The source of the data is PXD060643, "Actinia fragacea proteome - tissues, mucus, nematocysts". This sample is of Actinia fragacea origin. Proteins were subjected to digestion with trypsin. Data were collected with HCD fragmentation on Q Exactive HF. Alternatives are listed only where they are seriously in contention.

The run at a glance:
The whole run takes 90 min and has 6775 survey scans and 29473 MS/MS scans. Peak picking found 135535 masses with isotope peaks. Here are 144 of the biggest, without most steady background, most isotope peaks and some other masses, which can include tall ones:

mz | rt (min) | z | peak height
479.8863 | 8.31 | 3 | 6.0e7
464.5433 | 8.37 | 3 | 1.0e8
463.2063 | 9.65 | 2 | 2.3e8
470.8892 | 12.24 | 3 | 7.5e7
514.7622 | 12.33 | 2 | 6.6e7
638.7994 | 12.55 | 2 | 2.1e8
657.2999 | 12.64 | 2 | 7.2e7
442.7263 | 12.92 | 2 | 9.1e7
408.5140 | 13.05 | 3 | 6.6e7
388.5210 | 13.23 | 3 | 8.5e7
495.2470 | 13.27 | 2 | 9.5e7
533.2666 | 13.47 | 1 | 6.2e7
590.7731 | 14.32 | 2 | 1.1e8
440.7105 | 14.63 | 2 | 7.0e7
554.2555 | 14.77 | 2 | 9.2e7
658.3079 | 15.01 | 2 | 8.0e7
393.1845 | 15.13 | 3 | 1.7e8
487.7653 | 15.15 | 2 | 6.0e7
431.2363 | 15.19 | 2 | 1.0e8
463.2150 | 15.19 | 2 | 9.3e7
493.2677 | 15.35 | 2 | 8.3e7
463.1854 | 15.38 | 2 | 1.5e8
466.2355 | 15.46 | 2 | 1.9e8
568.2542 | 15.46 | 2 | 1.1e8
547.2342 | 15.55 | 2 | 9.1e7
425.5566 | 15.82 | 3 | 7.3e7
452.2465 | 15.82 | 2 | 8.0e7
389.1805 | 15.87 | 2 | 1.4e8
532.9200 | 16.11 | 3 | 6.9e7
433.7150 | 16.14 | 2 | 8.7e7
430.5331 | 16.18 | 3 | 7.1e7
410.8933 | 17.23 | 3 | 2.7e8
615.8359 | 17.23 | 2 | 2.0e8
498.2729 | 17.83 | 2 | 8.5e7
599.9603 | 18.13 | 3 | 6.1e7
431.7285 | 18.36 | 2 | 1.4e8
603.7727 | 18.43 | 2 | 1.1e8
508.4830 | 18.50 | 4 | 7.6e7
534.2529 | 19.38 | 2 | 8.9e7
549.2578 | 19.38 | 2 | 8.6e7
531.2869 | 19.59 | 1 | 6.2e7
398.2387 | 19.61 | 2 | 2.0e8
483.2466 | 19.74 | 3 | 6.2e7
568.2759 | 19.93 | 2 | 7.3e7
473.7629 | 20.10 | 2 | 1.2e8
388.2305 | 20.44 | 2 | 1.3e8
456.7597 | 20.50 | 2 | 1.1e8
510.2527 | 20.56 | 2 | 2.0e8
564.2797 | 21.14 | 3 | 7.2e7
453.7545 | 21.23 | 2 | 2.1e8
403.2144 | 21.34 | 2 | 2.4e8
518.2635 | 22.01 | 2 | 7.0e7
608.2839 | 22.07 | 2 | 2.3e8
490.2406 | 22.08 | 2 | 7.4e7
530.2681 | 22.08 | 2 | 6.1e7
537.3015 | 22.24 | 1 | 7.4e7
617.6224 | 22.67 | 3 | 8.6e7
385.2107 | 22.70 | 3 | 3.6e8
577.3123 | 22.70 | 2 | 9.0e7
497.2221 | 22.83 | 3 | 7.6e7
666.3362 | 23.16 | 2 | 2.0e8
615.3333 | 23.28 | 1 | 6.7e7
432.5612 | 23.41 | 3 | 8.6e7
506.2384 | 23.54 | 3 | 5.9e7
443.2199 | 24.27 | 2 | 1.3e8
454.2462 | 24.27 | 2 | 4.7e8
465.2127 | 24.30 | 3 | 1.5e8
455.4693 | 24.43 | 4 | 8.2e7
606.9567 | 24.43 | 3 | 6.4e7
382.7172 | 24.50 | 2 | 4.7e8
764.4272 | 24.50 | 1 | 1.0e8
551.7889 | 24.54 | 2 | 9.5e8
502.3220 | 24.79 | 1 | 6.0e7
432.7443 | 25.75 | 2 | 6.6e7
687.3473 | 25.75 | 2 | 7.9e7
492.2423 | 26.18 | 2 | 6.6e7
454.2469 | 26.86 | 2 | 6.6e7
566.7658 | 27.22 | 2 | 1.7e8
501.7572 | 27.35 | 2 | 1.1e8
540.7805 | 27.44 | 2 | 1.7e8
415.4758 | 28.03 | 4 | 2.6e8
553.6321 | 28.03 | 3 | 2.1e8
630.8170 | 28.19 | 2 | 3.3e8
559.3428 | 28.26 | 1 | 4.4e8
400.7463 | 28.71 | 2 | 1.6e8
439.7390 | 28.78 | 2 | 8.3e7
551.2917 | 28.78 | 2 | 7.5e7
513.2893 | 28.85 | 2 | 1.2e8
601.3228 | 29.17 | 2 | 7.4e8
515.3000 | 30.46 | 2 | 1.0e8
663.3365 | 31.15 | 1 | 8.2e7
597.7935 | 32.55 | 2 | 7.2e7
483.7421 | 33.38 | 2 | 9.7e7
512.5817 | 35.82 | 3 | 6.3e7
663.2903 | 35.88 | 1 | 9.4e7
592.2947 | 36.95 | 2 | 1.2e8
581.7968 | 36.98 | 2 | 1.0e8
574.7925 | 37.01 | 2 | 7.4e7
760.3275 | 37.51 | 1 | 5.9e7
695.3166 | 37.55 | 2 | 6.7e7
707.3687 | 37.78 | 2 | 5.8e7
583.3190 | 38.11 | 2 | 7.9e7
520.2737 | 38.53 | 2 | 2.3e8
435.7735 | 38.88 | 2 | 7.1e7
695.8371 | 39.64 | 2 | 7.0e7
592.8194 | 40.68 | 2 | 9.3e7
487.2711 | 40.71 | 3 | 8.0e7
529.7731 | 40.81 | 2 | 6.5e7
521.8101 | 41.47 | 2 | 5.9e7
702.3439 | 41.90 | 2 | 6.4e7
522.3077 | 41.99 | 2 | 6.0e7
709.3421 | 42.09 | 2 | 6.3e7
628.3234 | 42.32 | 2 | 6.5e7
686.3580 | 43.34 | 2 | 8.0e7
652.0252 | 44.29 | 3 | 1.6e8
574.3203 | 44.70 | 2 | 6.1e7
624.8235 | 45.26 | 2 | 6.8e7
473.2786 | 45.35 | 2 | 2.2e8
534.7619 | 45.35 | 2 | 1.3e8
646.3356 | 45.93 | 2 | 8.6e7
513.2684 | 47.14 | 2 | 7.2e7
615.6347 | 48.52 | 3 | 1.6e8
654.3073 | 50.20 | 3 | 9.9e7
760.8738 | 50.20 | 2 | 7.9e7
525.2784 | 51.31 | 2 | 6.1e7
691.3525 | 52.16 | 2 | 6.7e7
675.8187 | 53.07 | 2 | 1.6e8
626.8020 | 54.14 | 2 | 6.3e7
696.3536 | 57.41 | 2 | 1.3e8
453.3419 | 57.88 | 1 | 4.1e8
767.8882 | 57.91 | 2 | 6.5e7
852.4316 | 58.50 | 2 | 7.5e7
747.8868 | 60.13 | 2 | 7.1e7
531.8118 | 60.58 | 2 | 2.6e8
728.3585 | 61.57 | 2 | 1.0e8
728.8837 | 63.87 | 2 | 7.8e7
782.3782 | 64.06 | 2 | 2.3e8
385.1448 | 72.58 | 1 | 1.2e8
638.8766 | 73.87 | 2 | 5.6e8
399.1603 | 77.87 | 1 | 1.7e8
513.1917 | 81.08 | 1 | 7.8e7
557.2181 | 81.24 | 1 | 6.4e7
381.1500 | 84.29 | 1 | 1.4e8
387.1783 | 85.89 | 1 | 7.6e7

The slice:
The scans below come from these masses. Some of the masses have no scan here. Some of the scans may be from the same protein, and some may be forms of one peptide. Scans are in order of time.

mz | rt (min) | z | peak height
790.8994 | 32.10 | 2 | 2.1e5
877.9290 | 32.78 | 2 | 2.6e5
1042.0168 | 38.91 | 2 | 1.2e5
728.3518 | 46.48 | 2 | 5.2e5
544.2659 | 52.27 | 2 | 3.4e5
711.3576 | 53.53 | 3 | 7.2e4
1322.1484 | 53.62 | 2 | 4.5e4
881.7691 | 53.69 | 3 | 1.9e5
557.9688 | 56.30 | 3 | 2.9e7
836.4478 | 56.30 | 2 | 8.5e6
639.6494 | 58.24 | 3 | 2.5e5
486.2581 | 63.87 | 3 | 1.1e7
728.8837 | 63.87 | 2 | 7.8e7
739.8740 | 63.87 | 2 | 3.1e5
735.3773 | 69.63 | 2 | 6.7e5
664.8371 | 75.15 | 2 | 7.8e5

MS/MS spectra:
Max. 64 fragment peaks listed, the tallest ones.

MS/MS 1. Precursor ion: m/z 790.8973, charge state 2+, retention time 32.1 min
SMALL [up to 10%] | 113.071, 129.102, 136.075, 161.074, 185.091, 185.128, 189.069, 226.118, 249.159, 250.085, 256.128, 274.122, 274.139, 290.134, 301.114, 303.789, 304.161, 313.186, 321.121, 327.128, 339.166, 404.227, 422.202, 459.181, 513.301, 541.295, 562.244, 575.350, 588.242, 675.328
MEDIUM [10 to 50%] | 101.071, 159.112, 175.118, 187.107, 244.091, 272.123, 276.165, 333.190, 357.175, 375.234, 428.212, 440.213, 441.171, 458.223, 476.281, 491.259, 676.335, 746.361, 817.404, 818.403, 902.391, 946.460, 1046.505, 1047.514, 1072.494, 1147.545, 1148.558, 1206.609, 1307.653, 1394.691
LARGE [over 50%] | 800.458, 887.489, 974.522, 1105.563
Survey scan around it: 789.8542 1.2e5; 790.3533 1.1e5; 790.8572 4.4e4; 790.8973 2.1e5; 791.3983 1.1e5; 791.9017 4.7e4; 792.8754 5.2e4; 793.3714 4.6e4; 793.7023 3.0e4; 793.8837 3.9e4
Annotation: y1 (175.12), y2 (276.17), y3 (375.23), y4 (476.28), y5 (575.35), y7 (800.46), y8 (887.49), y9 (974.52), y10 (1105.56), y11 (1206.61), y12 (1307.65), y13 (1394.69), b2 (187.11), b3 (274.14), b3-H2O (256.13), b4-H2O (357.18), b5-H2O (458.22), a2 (159.11), internal SP (185.09), internal PQ (226.12), internal SSP (272.12), internal STT (290.13), imm(Q) (101.07)
Suggested sequence: SVSTTMSSPQVTVTR (confident, 99%)

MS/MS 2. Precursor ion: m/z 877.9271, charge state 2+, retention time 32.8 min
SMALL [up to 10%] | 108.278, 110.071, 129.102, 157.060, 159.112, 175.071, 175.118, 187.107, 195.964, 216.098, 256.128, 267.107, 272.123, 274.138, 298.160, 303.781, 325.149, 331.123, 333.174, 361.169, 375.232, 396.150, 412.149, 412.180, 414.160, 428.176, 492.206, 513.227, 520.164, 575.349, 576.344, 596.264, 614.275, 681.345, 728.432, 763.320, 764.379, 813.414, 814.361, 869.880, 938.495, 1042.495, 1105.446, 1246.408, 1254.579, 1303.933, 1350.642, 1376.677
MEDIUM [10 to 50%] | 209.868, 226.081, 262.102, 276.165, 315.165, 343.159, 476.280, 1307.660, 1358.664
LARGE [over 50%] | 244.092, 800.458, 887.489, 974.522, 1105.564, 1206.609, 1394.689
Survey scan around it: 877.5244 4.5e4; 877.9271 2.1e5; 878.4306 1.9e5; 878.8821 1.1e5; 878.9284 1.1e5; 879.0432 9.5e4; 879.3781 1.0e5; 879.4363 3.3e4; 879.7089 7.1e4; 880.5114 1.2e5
Compared with scan 1, the neutral mass is about 174.06 Da heavier. The peaks in common include scan 1's y5, y7, y8, y9, y10, y11, y12 and y13. Moved by the same mass: that scan's b2 to 361.17 (b4 here).
Annotation: y1 (175.12), y2 (276.17), y3 (375.23), y4 (476.28), y5 (575.35), y7 (800.46), y8 (887.49), y9 (974.52), y10 (1105.56), y11 (1206.61), y12 (1307.66), y13 (1394.69), b2 (175.07), b3 (262.10), b4 (361.17), y13-H2O (1376.68), b2-H2O (157.06), b3-H2O (244.09), b4-H2O (343.16), b8-H2O (763.32), a4 (333.17), internal SV-CO (159.11), internal SV (187.11), internal SSV-H2O (256.13), internal SSP (272.12), internal SSV (274.14)
Suggested sequence: SSSVSTTMSSPQVTVTR (confident, 99%)

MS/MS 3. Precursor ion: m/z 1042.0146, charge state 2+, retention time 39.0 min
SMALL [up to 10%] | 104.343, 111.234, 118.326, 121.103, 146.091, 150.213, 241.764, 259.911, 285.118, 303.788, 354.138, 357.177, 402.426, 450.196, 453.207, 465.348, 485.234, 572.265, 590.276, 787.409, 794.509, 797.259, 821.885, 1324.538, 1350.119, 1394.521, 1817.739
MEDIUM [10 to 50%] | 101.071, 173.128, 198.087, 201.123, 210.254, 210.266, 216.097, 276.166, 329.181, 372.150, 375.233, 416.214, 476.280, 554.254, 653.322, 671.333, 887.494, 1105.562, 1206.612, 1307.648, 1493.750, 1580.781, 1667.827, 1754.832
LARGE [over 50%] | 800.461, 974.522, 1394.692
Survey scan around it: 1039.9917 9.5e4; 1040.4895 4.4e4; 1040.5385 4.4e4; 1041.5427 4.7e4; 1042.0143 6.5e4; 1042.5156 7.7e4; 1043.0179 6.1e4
Relative to scan 2, the neutral mass is about 328.17 Da heavier. The peaks in common include that scan's y4, y7, y8, y9, y10, y11, y12 and y13. Moved by the same mass: that scan's b3 to 590.28 (b6 here).
Annotation: y2 (276.17), y3 (375.23), y4 (476.28), y7 (800.46), y8 (887.49), y9 (974.52), y10 (1105.56), y11 (1206.61), y12 (1307.65), y13 (1394.69), y14 (1493.75), y15 (1580.78), y16 (1667.83), y17 (1754.83), b2 (201.12), b3 (329.18), b4 (416.21), b6 (590.28), b5-H2O (485.23), b6-H2O (572.27), b7-H2O (671.33), a2 (173.13), internal QS-H2O (198.09), internal QS (216.10), imm(Q) (101.07)
Suggested sequence: SIQSSSVSTTMSSPQVTVTR (confident, 99%)

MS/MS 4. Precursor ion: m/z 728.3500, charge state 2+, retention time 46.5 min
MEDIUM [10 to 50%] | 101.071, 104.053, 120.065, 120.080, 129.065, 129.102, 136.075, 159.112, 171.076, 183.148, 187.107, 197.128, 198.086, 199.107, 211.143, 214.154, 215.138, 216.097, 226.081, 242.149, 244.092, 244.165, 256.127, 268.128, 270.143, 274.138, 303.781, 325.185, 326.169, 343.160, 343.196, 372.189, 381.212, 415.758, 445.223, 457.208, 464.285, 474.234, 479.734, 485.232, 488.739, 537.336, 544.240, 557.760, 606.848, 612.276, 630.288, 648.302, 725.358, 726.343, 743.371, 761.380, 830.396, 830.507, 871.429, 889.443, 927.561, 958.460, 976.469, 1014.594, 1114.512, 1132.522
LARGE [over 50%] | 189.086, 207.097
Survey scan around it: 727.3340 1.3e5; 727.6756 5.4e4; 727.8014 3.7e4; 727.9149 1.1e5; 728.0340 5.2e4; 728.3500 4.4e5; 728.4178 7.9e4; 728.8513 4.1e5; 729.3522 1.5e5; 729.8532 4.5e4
Annotation: y1 (120.07), y2 (207.10), b2 (242.15), b3 (343.20), b4 (474.23), b6 (648.30), b7 (761.38), b8 (889.44), b9 (976.47), y2-H2O (189.09), b3-H2O (325.19), b3-NH3 (326.17), b4-NH3 (457.21), b5-NH3 (544.24), b6-H2O (630.29), b7-H2O (743.37), b8-H2O (871.43), b9-H2O (958.46), b11-H2O (1132.52), a1 (101.07), a2 (214.15), internal SV-CO (159.11), internal SV (187.11), internal LT-H2O (197.13), internal QS-H2O (198.09), internal LT (215.14), internal QS (216.10), internal SSV-H2O (256.13), internal SSV (274.14), imm(M) (104.05)
Suggested sequence: QLTMSSIQSSSVST (confident, 99%)

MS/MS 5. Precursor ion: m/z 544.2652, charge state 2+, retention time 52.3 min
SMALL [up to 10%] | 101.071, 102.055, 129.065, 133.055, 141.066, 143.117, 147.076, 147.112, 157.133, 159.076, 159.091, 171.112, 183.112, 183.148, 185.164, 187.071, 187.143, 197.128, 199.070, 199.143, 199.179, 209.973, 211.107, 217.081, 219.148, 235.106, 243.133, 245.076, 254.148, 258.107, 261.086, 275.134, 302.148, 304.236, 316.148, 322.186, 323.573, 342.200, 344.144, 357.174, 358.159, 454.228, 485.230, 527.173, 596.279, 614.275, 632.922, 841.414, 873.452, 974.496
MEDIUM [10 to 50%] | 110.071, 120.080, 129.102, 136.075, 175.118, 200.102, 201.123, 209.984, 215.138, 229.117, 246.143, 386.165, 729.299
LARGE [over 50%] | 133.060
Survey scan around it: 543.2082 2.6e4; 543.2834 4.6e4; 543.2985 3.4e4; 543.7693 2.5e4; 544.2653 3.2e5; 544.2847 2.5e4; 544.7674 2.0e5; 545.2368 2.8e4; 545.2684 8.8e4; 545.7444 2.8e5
Annotation: y1 (133.06), y2 (246.14), b2 (187.07), b3 (258.11), b4 (386.17), b5 (485.23), b6 (614.28), b7 (729.30), y2-NH3 (229.12), y3-NH3 (342.20), a2 (159.08), internal VED (344.14), internal QVE (357.17), internal EDL (358.16), imm(Q) (101.07), imm(E) (102.06)
Suggested sequence: ADAQVEDLLN (confident, 99%)

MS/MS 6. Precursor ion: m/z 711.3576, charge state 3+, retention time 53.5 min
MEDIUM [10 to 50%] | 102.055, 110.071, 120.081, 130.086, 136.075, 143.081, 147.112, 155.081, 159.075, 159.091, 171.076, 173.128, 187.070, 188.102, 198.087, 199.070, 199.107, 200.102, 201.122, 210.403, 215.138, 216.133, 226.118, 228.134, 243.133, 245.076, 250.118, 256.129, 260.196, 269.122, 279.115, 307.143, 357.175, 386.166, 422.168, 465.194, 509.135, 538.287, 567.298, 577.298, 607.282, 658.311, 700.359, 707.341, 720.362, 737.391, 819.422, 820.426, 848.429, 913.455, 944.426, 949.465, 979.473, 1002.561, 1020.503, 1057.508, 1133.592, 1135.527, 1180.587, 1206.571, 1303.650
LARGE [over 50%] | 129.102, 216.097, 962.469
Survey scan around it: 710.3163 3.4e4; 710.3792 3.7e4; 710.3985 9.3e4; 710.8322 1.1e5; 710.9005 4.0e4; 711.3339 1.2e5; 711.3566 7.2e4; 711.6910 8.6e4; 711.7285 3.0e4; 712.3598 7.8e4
Annotation: y1 (147.11), y2 (307.14), y3 (422.17), y4 (607.28), y5 (720.36), y6 (848.43), y7 (962.47), y8++ (538.29), y10 (1303.65), b2 (216.13), b7 (700.36), b9 (944.43), b10 (1057.51), b16++ (913.46), y1-H2O (129.10), y1-NH3 (130.09), b2-NH3 (199.11), internal QVE (357.18), internal ADAQ (386.17), imm(E) (102.06)
Suggested sequence: SKADAQVEDLLNQLK(cam)DC(cam)K (likely, 75%); or other (unlikely, 25%)

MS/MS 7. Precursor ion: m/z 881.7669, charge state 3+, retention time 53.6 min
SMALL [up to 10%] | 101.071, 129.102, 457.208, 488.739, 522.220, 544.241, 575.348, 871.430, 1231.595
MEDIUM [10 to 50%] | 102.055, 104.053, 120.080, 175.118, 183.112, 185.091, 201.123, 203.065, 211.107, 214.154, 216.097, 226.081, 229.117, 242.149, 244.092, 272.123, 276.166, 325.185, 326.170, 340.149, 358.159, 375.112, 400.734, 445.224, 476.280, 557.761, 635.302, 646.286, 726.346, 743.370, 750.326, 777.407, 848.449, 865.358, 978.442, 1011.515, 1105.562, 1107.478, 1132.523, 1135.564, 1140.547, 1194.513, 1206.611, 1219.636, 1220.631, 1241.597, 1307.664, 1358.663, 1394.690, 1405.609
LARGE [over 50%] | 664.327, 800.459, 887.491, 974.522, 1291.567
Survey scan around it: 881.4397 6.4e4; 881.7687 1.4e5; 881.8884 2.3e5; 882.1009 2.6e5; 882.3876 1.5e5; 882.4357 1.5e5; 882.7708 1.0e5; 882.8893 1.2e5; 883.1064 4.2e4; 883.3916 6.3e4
Relative to scan 3, the neutral mass is about 560.26 Da heavier. Recurring here: that scan's y4, y7, y8, y9, y10, y11, y12 and y13.
Annotation: y1 (175.12), y2 (276.17), y4 (476.28), y5 (575.35), y7 (800.46), y7++ (400.73), y8 (887.49), y9 (974.52), y10 (1105.56), y11 (1206.61), y12 (1307.66), y13 (1394.69), b2 (242.15), b3-H2O (325.19), b3-NH3 (326.17), b4-NH3 (457.21), b5-NH3 (544.24), b7-H2O (743.37), b8-H2O (871.43), b11-H2O (1132.52), b12-H2O (1231.60), a1 (101.07), a2 (214.15), internal SI-H2O (183.11), internal SP (185.09), internal SI (201.12), internal QS (216.10), internal SSP (272.12), imm(M) (104.05)
Suggested sequence: QLTMSSIQSSSVSTTMSSPQVTVTR (confident, 99%)
Probable second peptide in the scan: SDGDFTEYALPEQYK (2+), giving b2 (203.07), b4 (375.11), y5 (664.33), y6 (777.41), y7 (848.45), y8 (1011.52), y9 (1140.55), y10 (1241.60)

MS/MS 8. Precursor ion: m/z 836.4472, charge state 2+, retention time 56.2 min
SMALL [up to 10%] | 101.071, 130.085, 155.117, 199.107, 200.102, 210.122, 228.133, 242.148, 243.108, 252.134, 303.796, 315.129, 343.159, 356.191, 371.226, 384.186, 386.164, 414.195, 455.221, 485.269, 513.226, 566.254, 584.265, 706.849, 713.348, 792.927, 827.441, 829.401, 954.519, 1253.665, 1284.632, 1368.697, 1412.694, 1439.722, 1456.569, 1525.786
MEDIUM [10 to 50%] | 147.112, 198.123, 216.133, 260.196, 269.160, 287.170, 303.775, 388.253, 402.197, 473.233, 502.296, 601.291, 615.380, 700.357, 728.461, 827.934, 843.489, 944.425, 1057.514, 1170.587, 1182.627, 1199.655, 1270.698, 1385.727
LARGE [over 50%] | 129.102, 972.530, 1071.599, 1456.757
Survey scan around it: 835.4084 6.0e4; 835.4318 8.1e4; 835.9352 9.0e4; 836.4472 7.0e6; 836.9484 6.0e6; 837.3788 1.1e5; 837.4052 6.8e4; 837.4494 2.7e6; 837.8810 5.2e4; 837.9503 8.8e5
Annotation: y1 (147.11), y2 (260.20), y3 (388.25), y4 (502.30), y5 (615.38), y6 (728.46), y7 (843.49), y8 (972.53), y9 (1071.60), y10 (1199.66), y11 (1270.70), y12 (1385.73), y13 (1456.76), y14++ (792.93), b2 (216.13), b3 (287.17), b4 (402.20), b5 (473.23), b6 (601.29), b7 (700.36), b8 (829.40), b9 (944.43), b10 (1057.51), b11 (1170.59), b12 (1284.63), b13 (1412.69), b13++ (706.85), b14 (1525.79), y1-H2O (129.10), y1-NH3 (130.09), y3-NH3 (371.23), y4-NH3 (485.27), y8-H2O (954.52), y10-NH3 (1182.63), y11-NH3 (1253.67), y12-NH3 (1368.70), y13-NH3 (1439.72), b2-H2O (198.12), b2-NH3 (199.11), b3-H2O (269.16), b4-H2O (384.19), b5-H2O (455.22), b6-NH3 (584.27), parent-H2O++ (827.44), parent-NH3++ (827.93), internal AQ (200.10), internal QV (228.13), internal QL (242.15), internal NQ (243.11), internal DAQ (315.13), internal LNQ (356.19), internal ADAQ (386.16), internal DAQV (414.20), imm(Q) (101.07)
Suggested sequence: SKADAQVEDLLNQLK (confident, 99%)

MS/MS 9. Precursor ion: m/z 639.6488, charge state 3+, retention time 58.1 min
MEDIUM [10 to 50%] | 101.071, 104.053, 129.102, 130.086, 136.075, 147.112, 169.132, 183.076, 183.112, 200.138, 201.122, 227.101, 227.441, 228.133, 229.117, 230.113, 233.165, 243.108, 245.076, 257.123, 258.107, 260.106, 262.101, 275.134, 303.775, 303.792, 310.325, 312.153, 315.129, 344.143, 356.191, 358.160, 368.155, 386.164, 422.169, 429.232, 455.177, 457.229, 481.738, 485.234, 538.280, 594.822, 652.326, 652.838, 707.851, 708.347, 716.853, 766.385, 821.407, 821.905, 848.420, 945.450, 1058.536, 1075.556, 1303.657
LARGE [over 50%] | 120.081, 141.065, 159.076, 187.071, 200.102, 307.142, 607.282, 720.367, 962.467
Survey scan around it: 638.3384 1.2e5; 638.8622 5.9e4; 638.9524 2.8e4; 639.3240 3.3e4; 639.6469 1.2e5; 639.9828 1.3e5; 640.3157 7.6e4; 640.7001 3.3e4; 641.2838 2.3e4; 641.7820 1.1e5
Relative to scan 5, the neutral mass is about 829.41 Da heavier. Shared peaks include that scan's b2, b3, b4 and b5. Moved by the same mass: scan 5's y1 to 962.47 (y7 here), y2 to 1075.56 (y8 here).
Annotation: y1 (147.11), y2 (307.14), y3 (422.17), y4 (607.28), y5 (720.37), y6 (848.42), y7 (962.47), y7++ (481.74), y8 (1075.56), y8++ (538.28), y9++ (594.82), y10 (1303.66), y11++ (716.85), y12++ (766.39), b2 (187.07), b3 (258.11), b4 (386.16), b5 (485.23), y1-H2O (129.10), y1-NH3 (130.09), y7-NH3 (945.45), y8-NH3 (1058.54), y11-H2O++ (707.85), y11-NH3++ (708.35), y13-H2O++ (821.41), y13-NH3++ (821.91), b4-H2O (368.16), a2 (159.08), a3 (230.11), internal AQ (200.10), internal QV-CO (200.14), internal VE-CO (201.12), internal QV (228.13), internal VE (229.12), internal NQ (243.11), internal ED (245.08), internal DAQ (315.13), internal VED (344.14), internal LNQ (356.19), internal EDL (358.16), internal VEDL (457.23), imm(Q) (101.07)
Suggested sequence: ADAQVEDLLNQLK(cam)DC(cam)K (probable, 90%)

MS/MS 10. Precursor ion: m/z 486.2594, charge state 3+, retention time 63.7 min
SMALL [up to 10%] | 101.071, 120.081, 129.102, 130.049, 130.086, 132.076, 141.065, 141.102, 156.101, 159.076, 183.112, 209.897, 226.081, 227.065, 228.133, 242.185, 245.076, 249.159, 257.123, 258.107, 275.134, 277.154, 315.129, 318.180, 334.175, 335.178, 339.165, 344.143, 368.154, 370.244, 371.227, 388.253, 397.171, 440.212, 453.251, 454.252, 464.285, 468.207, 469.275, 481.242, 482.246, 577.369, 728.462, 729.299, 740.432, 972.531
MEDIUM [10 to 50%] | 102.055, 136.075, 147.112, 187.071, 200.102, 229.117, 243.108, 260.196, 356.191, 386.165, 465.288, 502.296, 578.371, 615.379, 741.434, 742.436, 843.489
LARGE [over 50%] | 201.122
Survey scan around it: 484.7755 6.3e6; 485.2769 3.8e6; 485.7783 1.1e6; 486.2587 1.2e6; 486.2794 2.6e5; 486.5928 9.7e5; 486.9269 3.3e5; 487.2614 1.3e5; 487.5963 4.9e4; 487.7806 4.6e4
Against scan 8, this peptide measures about 215.12 Da lighter. The peaks in common include scan 8's y1, y2, y3, y4, y5, y6, y7 and y8. Shifted by that mass: that scan's b4 to 187.07 (b2 here), b5 to 258.11 (b3 here), b6 to 386.17 (b4 here), b9 to 729.30 (b7 here).
Annotation: y1 (147.11), y2 (260.20), y3 (388.25), y4 (502.30), y5 (615.38), y6 (728.46), y7 (843.49), y8 (972.53), b2 (187.07), b3 (258.11), b4 (386.17), b7 (729.30), y1-H2O (129.10), y1-NH3 (130.09), y2-H2O (242.19), y3-H2O (370.24), y3-NH3 (371.23), b4-H2O (368.15), b5-NH3 (468.21), a2 (159.08), internal DAQ (315.13), internal VED (344.14), internal LNQ (356.19), internal LLNQ (469.28), imm(Q) (101.07), imm(E) (102.06)
Suggested sequence: ADAQVEDLLNQLK (confident, 99%)

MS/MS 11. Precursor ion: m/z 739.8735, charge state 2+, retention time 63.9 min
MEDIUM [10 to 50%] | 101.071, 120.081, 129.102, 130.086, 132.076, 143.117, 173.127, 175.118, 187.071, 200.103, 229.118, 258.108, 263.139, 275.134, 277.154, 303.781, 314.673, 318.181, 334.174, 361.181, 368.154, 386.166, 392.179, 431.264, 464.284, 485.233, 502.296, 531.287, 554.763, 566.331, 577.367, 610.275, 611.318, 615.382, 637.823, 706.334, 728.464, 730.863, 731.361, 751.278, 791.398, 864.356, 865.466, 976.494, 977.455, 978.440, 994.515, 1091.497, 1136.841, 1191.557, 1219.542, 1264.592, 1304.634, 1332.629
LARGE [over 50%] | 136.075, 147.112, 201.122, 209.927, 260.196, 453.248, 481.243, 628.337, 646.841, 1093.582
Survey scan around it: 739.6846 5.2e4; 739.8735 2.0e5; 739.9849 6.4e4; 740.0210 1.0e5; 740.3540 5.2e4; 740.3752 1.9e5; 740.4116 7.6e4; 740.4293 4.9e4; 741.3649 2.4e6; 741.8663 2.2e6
Compared with scan 10, the neutral mass is about 21.98 Da heavier. Recurring here: scan 10's b2, b3, b4, y1, y2, y4, y5 and y6. Moved by the same mass: that scan's b7 to 751.28, y7 to 865.47, y8 to 994.52.
Annotation: y1 (147.11), y2 (260.20), y4 (502.30), y5 (615.38), y6 (728.46), y7 (865.47), y8 (994.52), y9 (1093.58), y10++ (611.32), y11++ (646.84), b2 (187.07), b3 (258.11), b4 (386.17), b5 (485.23), b7 (751.28), b8 (864.36), b9 (977.46), b10 (1091.50), b11 (1219.54), b12 (1332.63), y1-H2O (129.10), y1-NH3 (130.09), y8-H2O (976.49), b4-H2O (368.15), a11 (1191.56), a12 (1304.63), parent-H2O++ (730.86), parent-NH3++ (731.36), internal AQ (200.10), internal VE-CO (201.12), internal VE (229.12), imm(Q) (101.07)
Suggested sequence: ADAQVEDLLNQLK and a sodium ion in place of a proton (+21.982 Da), position not fixed by the fragments (probable, 90%)

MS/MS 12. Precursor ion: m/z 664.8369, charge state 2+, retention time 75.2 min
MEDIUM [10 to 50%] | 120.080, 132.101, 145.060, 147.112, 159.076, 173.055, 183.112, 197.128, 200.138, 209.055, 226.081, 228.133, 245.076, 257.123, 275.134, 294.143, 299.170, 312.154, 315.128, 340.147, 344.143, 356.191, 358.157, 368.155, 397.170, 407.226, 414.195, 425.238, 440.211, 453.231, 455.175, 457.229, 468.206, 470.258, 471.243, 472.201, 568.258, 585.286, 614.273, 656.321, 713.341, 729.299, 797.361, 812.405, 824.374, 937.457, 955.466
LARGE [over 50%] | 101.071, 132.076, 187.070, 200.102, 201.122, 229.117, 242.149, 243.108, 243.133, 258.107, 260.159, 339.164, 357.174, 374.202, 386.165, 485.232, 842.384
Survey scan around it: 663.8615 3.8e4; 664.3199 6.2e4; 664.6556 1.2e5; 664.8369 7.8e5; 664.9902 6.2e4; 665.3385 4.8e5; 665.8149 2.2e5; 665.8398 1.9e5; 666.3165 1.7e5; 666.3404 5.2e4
Compared with scan 10, the neutral mass is about 128.10 Da lighter. Recurring here: scan 10's b2, b3, b4 and b7. Moved by the same mass: that scan's y2 to 132.10 (y1 here), y3 to 260.16 (y2 here), y4 to 374.20 (y3 here).
Annotation: y1 (132.10), y2 (260.16), y3 (374.20), b2 (187.07), b3 (258.11), b4 (386.17), b5 (485.23), b6 (614.27), b7 (729.30), b8 (842.38), b9 (955.47), y2-H2O (242.15), y2-NH3 (243.13), y3-H2O (356.19), y3-NH3 (357.17), y4-NH3 (470.26), b4-H2O (368.16), b5-NH3 (468.21), b8-H2O (824.37), b9-H2O (937.46), a2 (159.08), parent-NH3++ (656.32), internal AQV (299.17), internal DAQ (315.13), internal EDL-H2O (340.15), internal VED (344.14), internal EDL (358.16), internal DAQV (414.20), internal VEDL (457.23), internal EDLL (471.24), internal QVED (472.20), imm(Q) (101.07)
Suggested sequence: ADAQVEDLLNQL (confident, 99%)

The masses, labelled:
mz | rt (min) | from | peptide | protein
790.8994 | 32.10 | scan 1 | SVSTTMSSPQVTVTR | Major antigen-like (A0A6P8ILG1)
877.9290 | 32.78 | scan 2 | SSSVSTTMSSPQVTVTR | Major antigen-like (A0A6P8ILG1)
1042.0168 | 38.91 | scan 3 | SIQSSSVSTTMSSPQVTVTR | Major antigen-like (A0A6P8ILG1)
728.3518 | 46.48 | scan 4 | QLTMSSIQSSSVST | Major antigen-like (A0A6P8ILG1)
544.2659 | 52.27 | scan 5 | ADAQVEDLLN | Major antigen-like (A0A6P8ILG1)
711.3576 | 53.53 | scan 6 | SKADAQVEDLLNQLK(cam)DC(cam)K (uncertain) | Major antigen-like (A0A6P8ILG1), if the peptide is right
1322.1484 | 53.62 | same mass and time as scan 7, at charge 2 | QLTMSSIQSSSVSTTMSSPQVTVTR | Major antigen-like (A0A6P8ILG1)
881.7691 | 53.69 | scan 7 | QLTMSSIQSSSVSTTMSSPQVTVTR | Major antigen-like (A0A6P8ILG1)
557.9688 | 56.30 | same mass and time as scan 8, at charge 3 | SKADAQVEDLLNQLK | Major antigen-like (A0A6P8ILG1)
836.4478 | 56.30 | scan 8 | SKADAQVEDLLNQLK | Major antigen-like (A0A6P8ILG1)
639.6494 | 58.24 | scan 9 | ADAQVEDLLNQLK(cam)DC(cam)K | Major antigen-like (A0A6P8ILG1)
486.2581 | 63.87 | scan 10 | ADAQVEDLLNQLK | Major antigen-like (A0A6P8ILG1)
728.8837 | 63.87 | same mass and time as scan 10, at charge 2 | ADAQVEDLLNQLK | Major antigen-like (A0A6P8ILG1)
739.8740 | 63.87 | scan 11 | ADAQVEDLLNQLK, carrying a sodium ion in place of a proton (+21.982 Da) at an undetermined site | Major antigen-like (A0A6P8ILG1)
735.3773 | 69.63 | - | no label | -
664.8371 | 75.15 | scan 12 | ADAQVEDLLNQL | Major antigen-like (A0A6P8ILG1)

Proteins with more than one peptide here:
- Scans 1, 2, 3, 4, 5, 7, 8, 9, 10, 11 and 12: 10 peptides of Major antigen-like (LOC116302485, A0A6P8ILG1, Actinia tenebrosa). These scans cover residues 2693-2710 and 2726-2750 of its 2835 residues. Scan 6 may belong here too.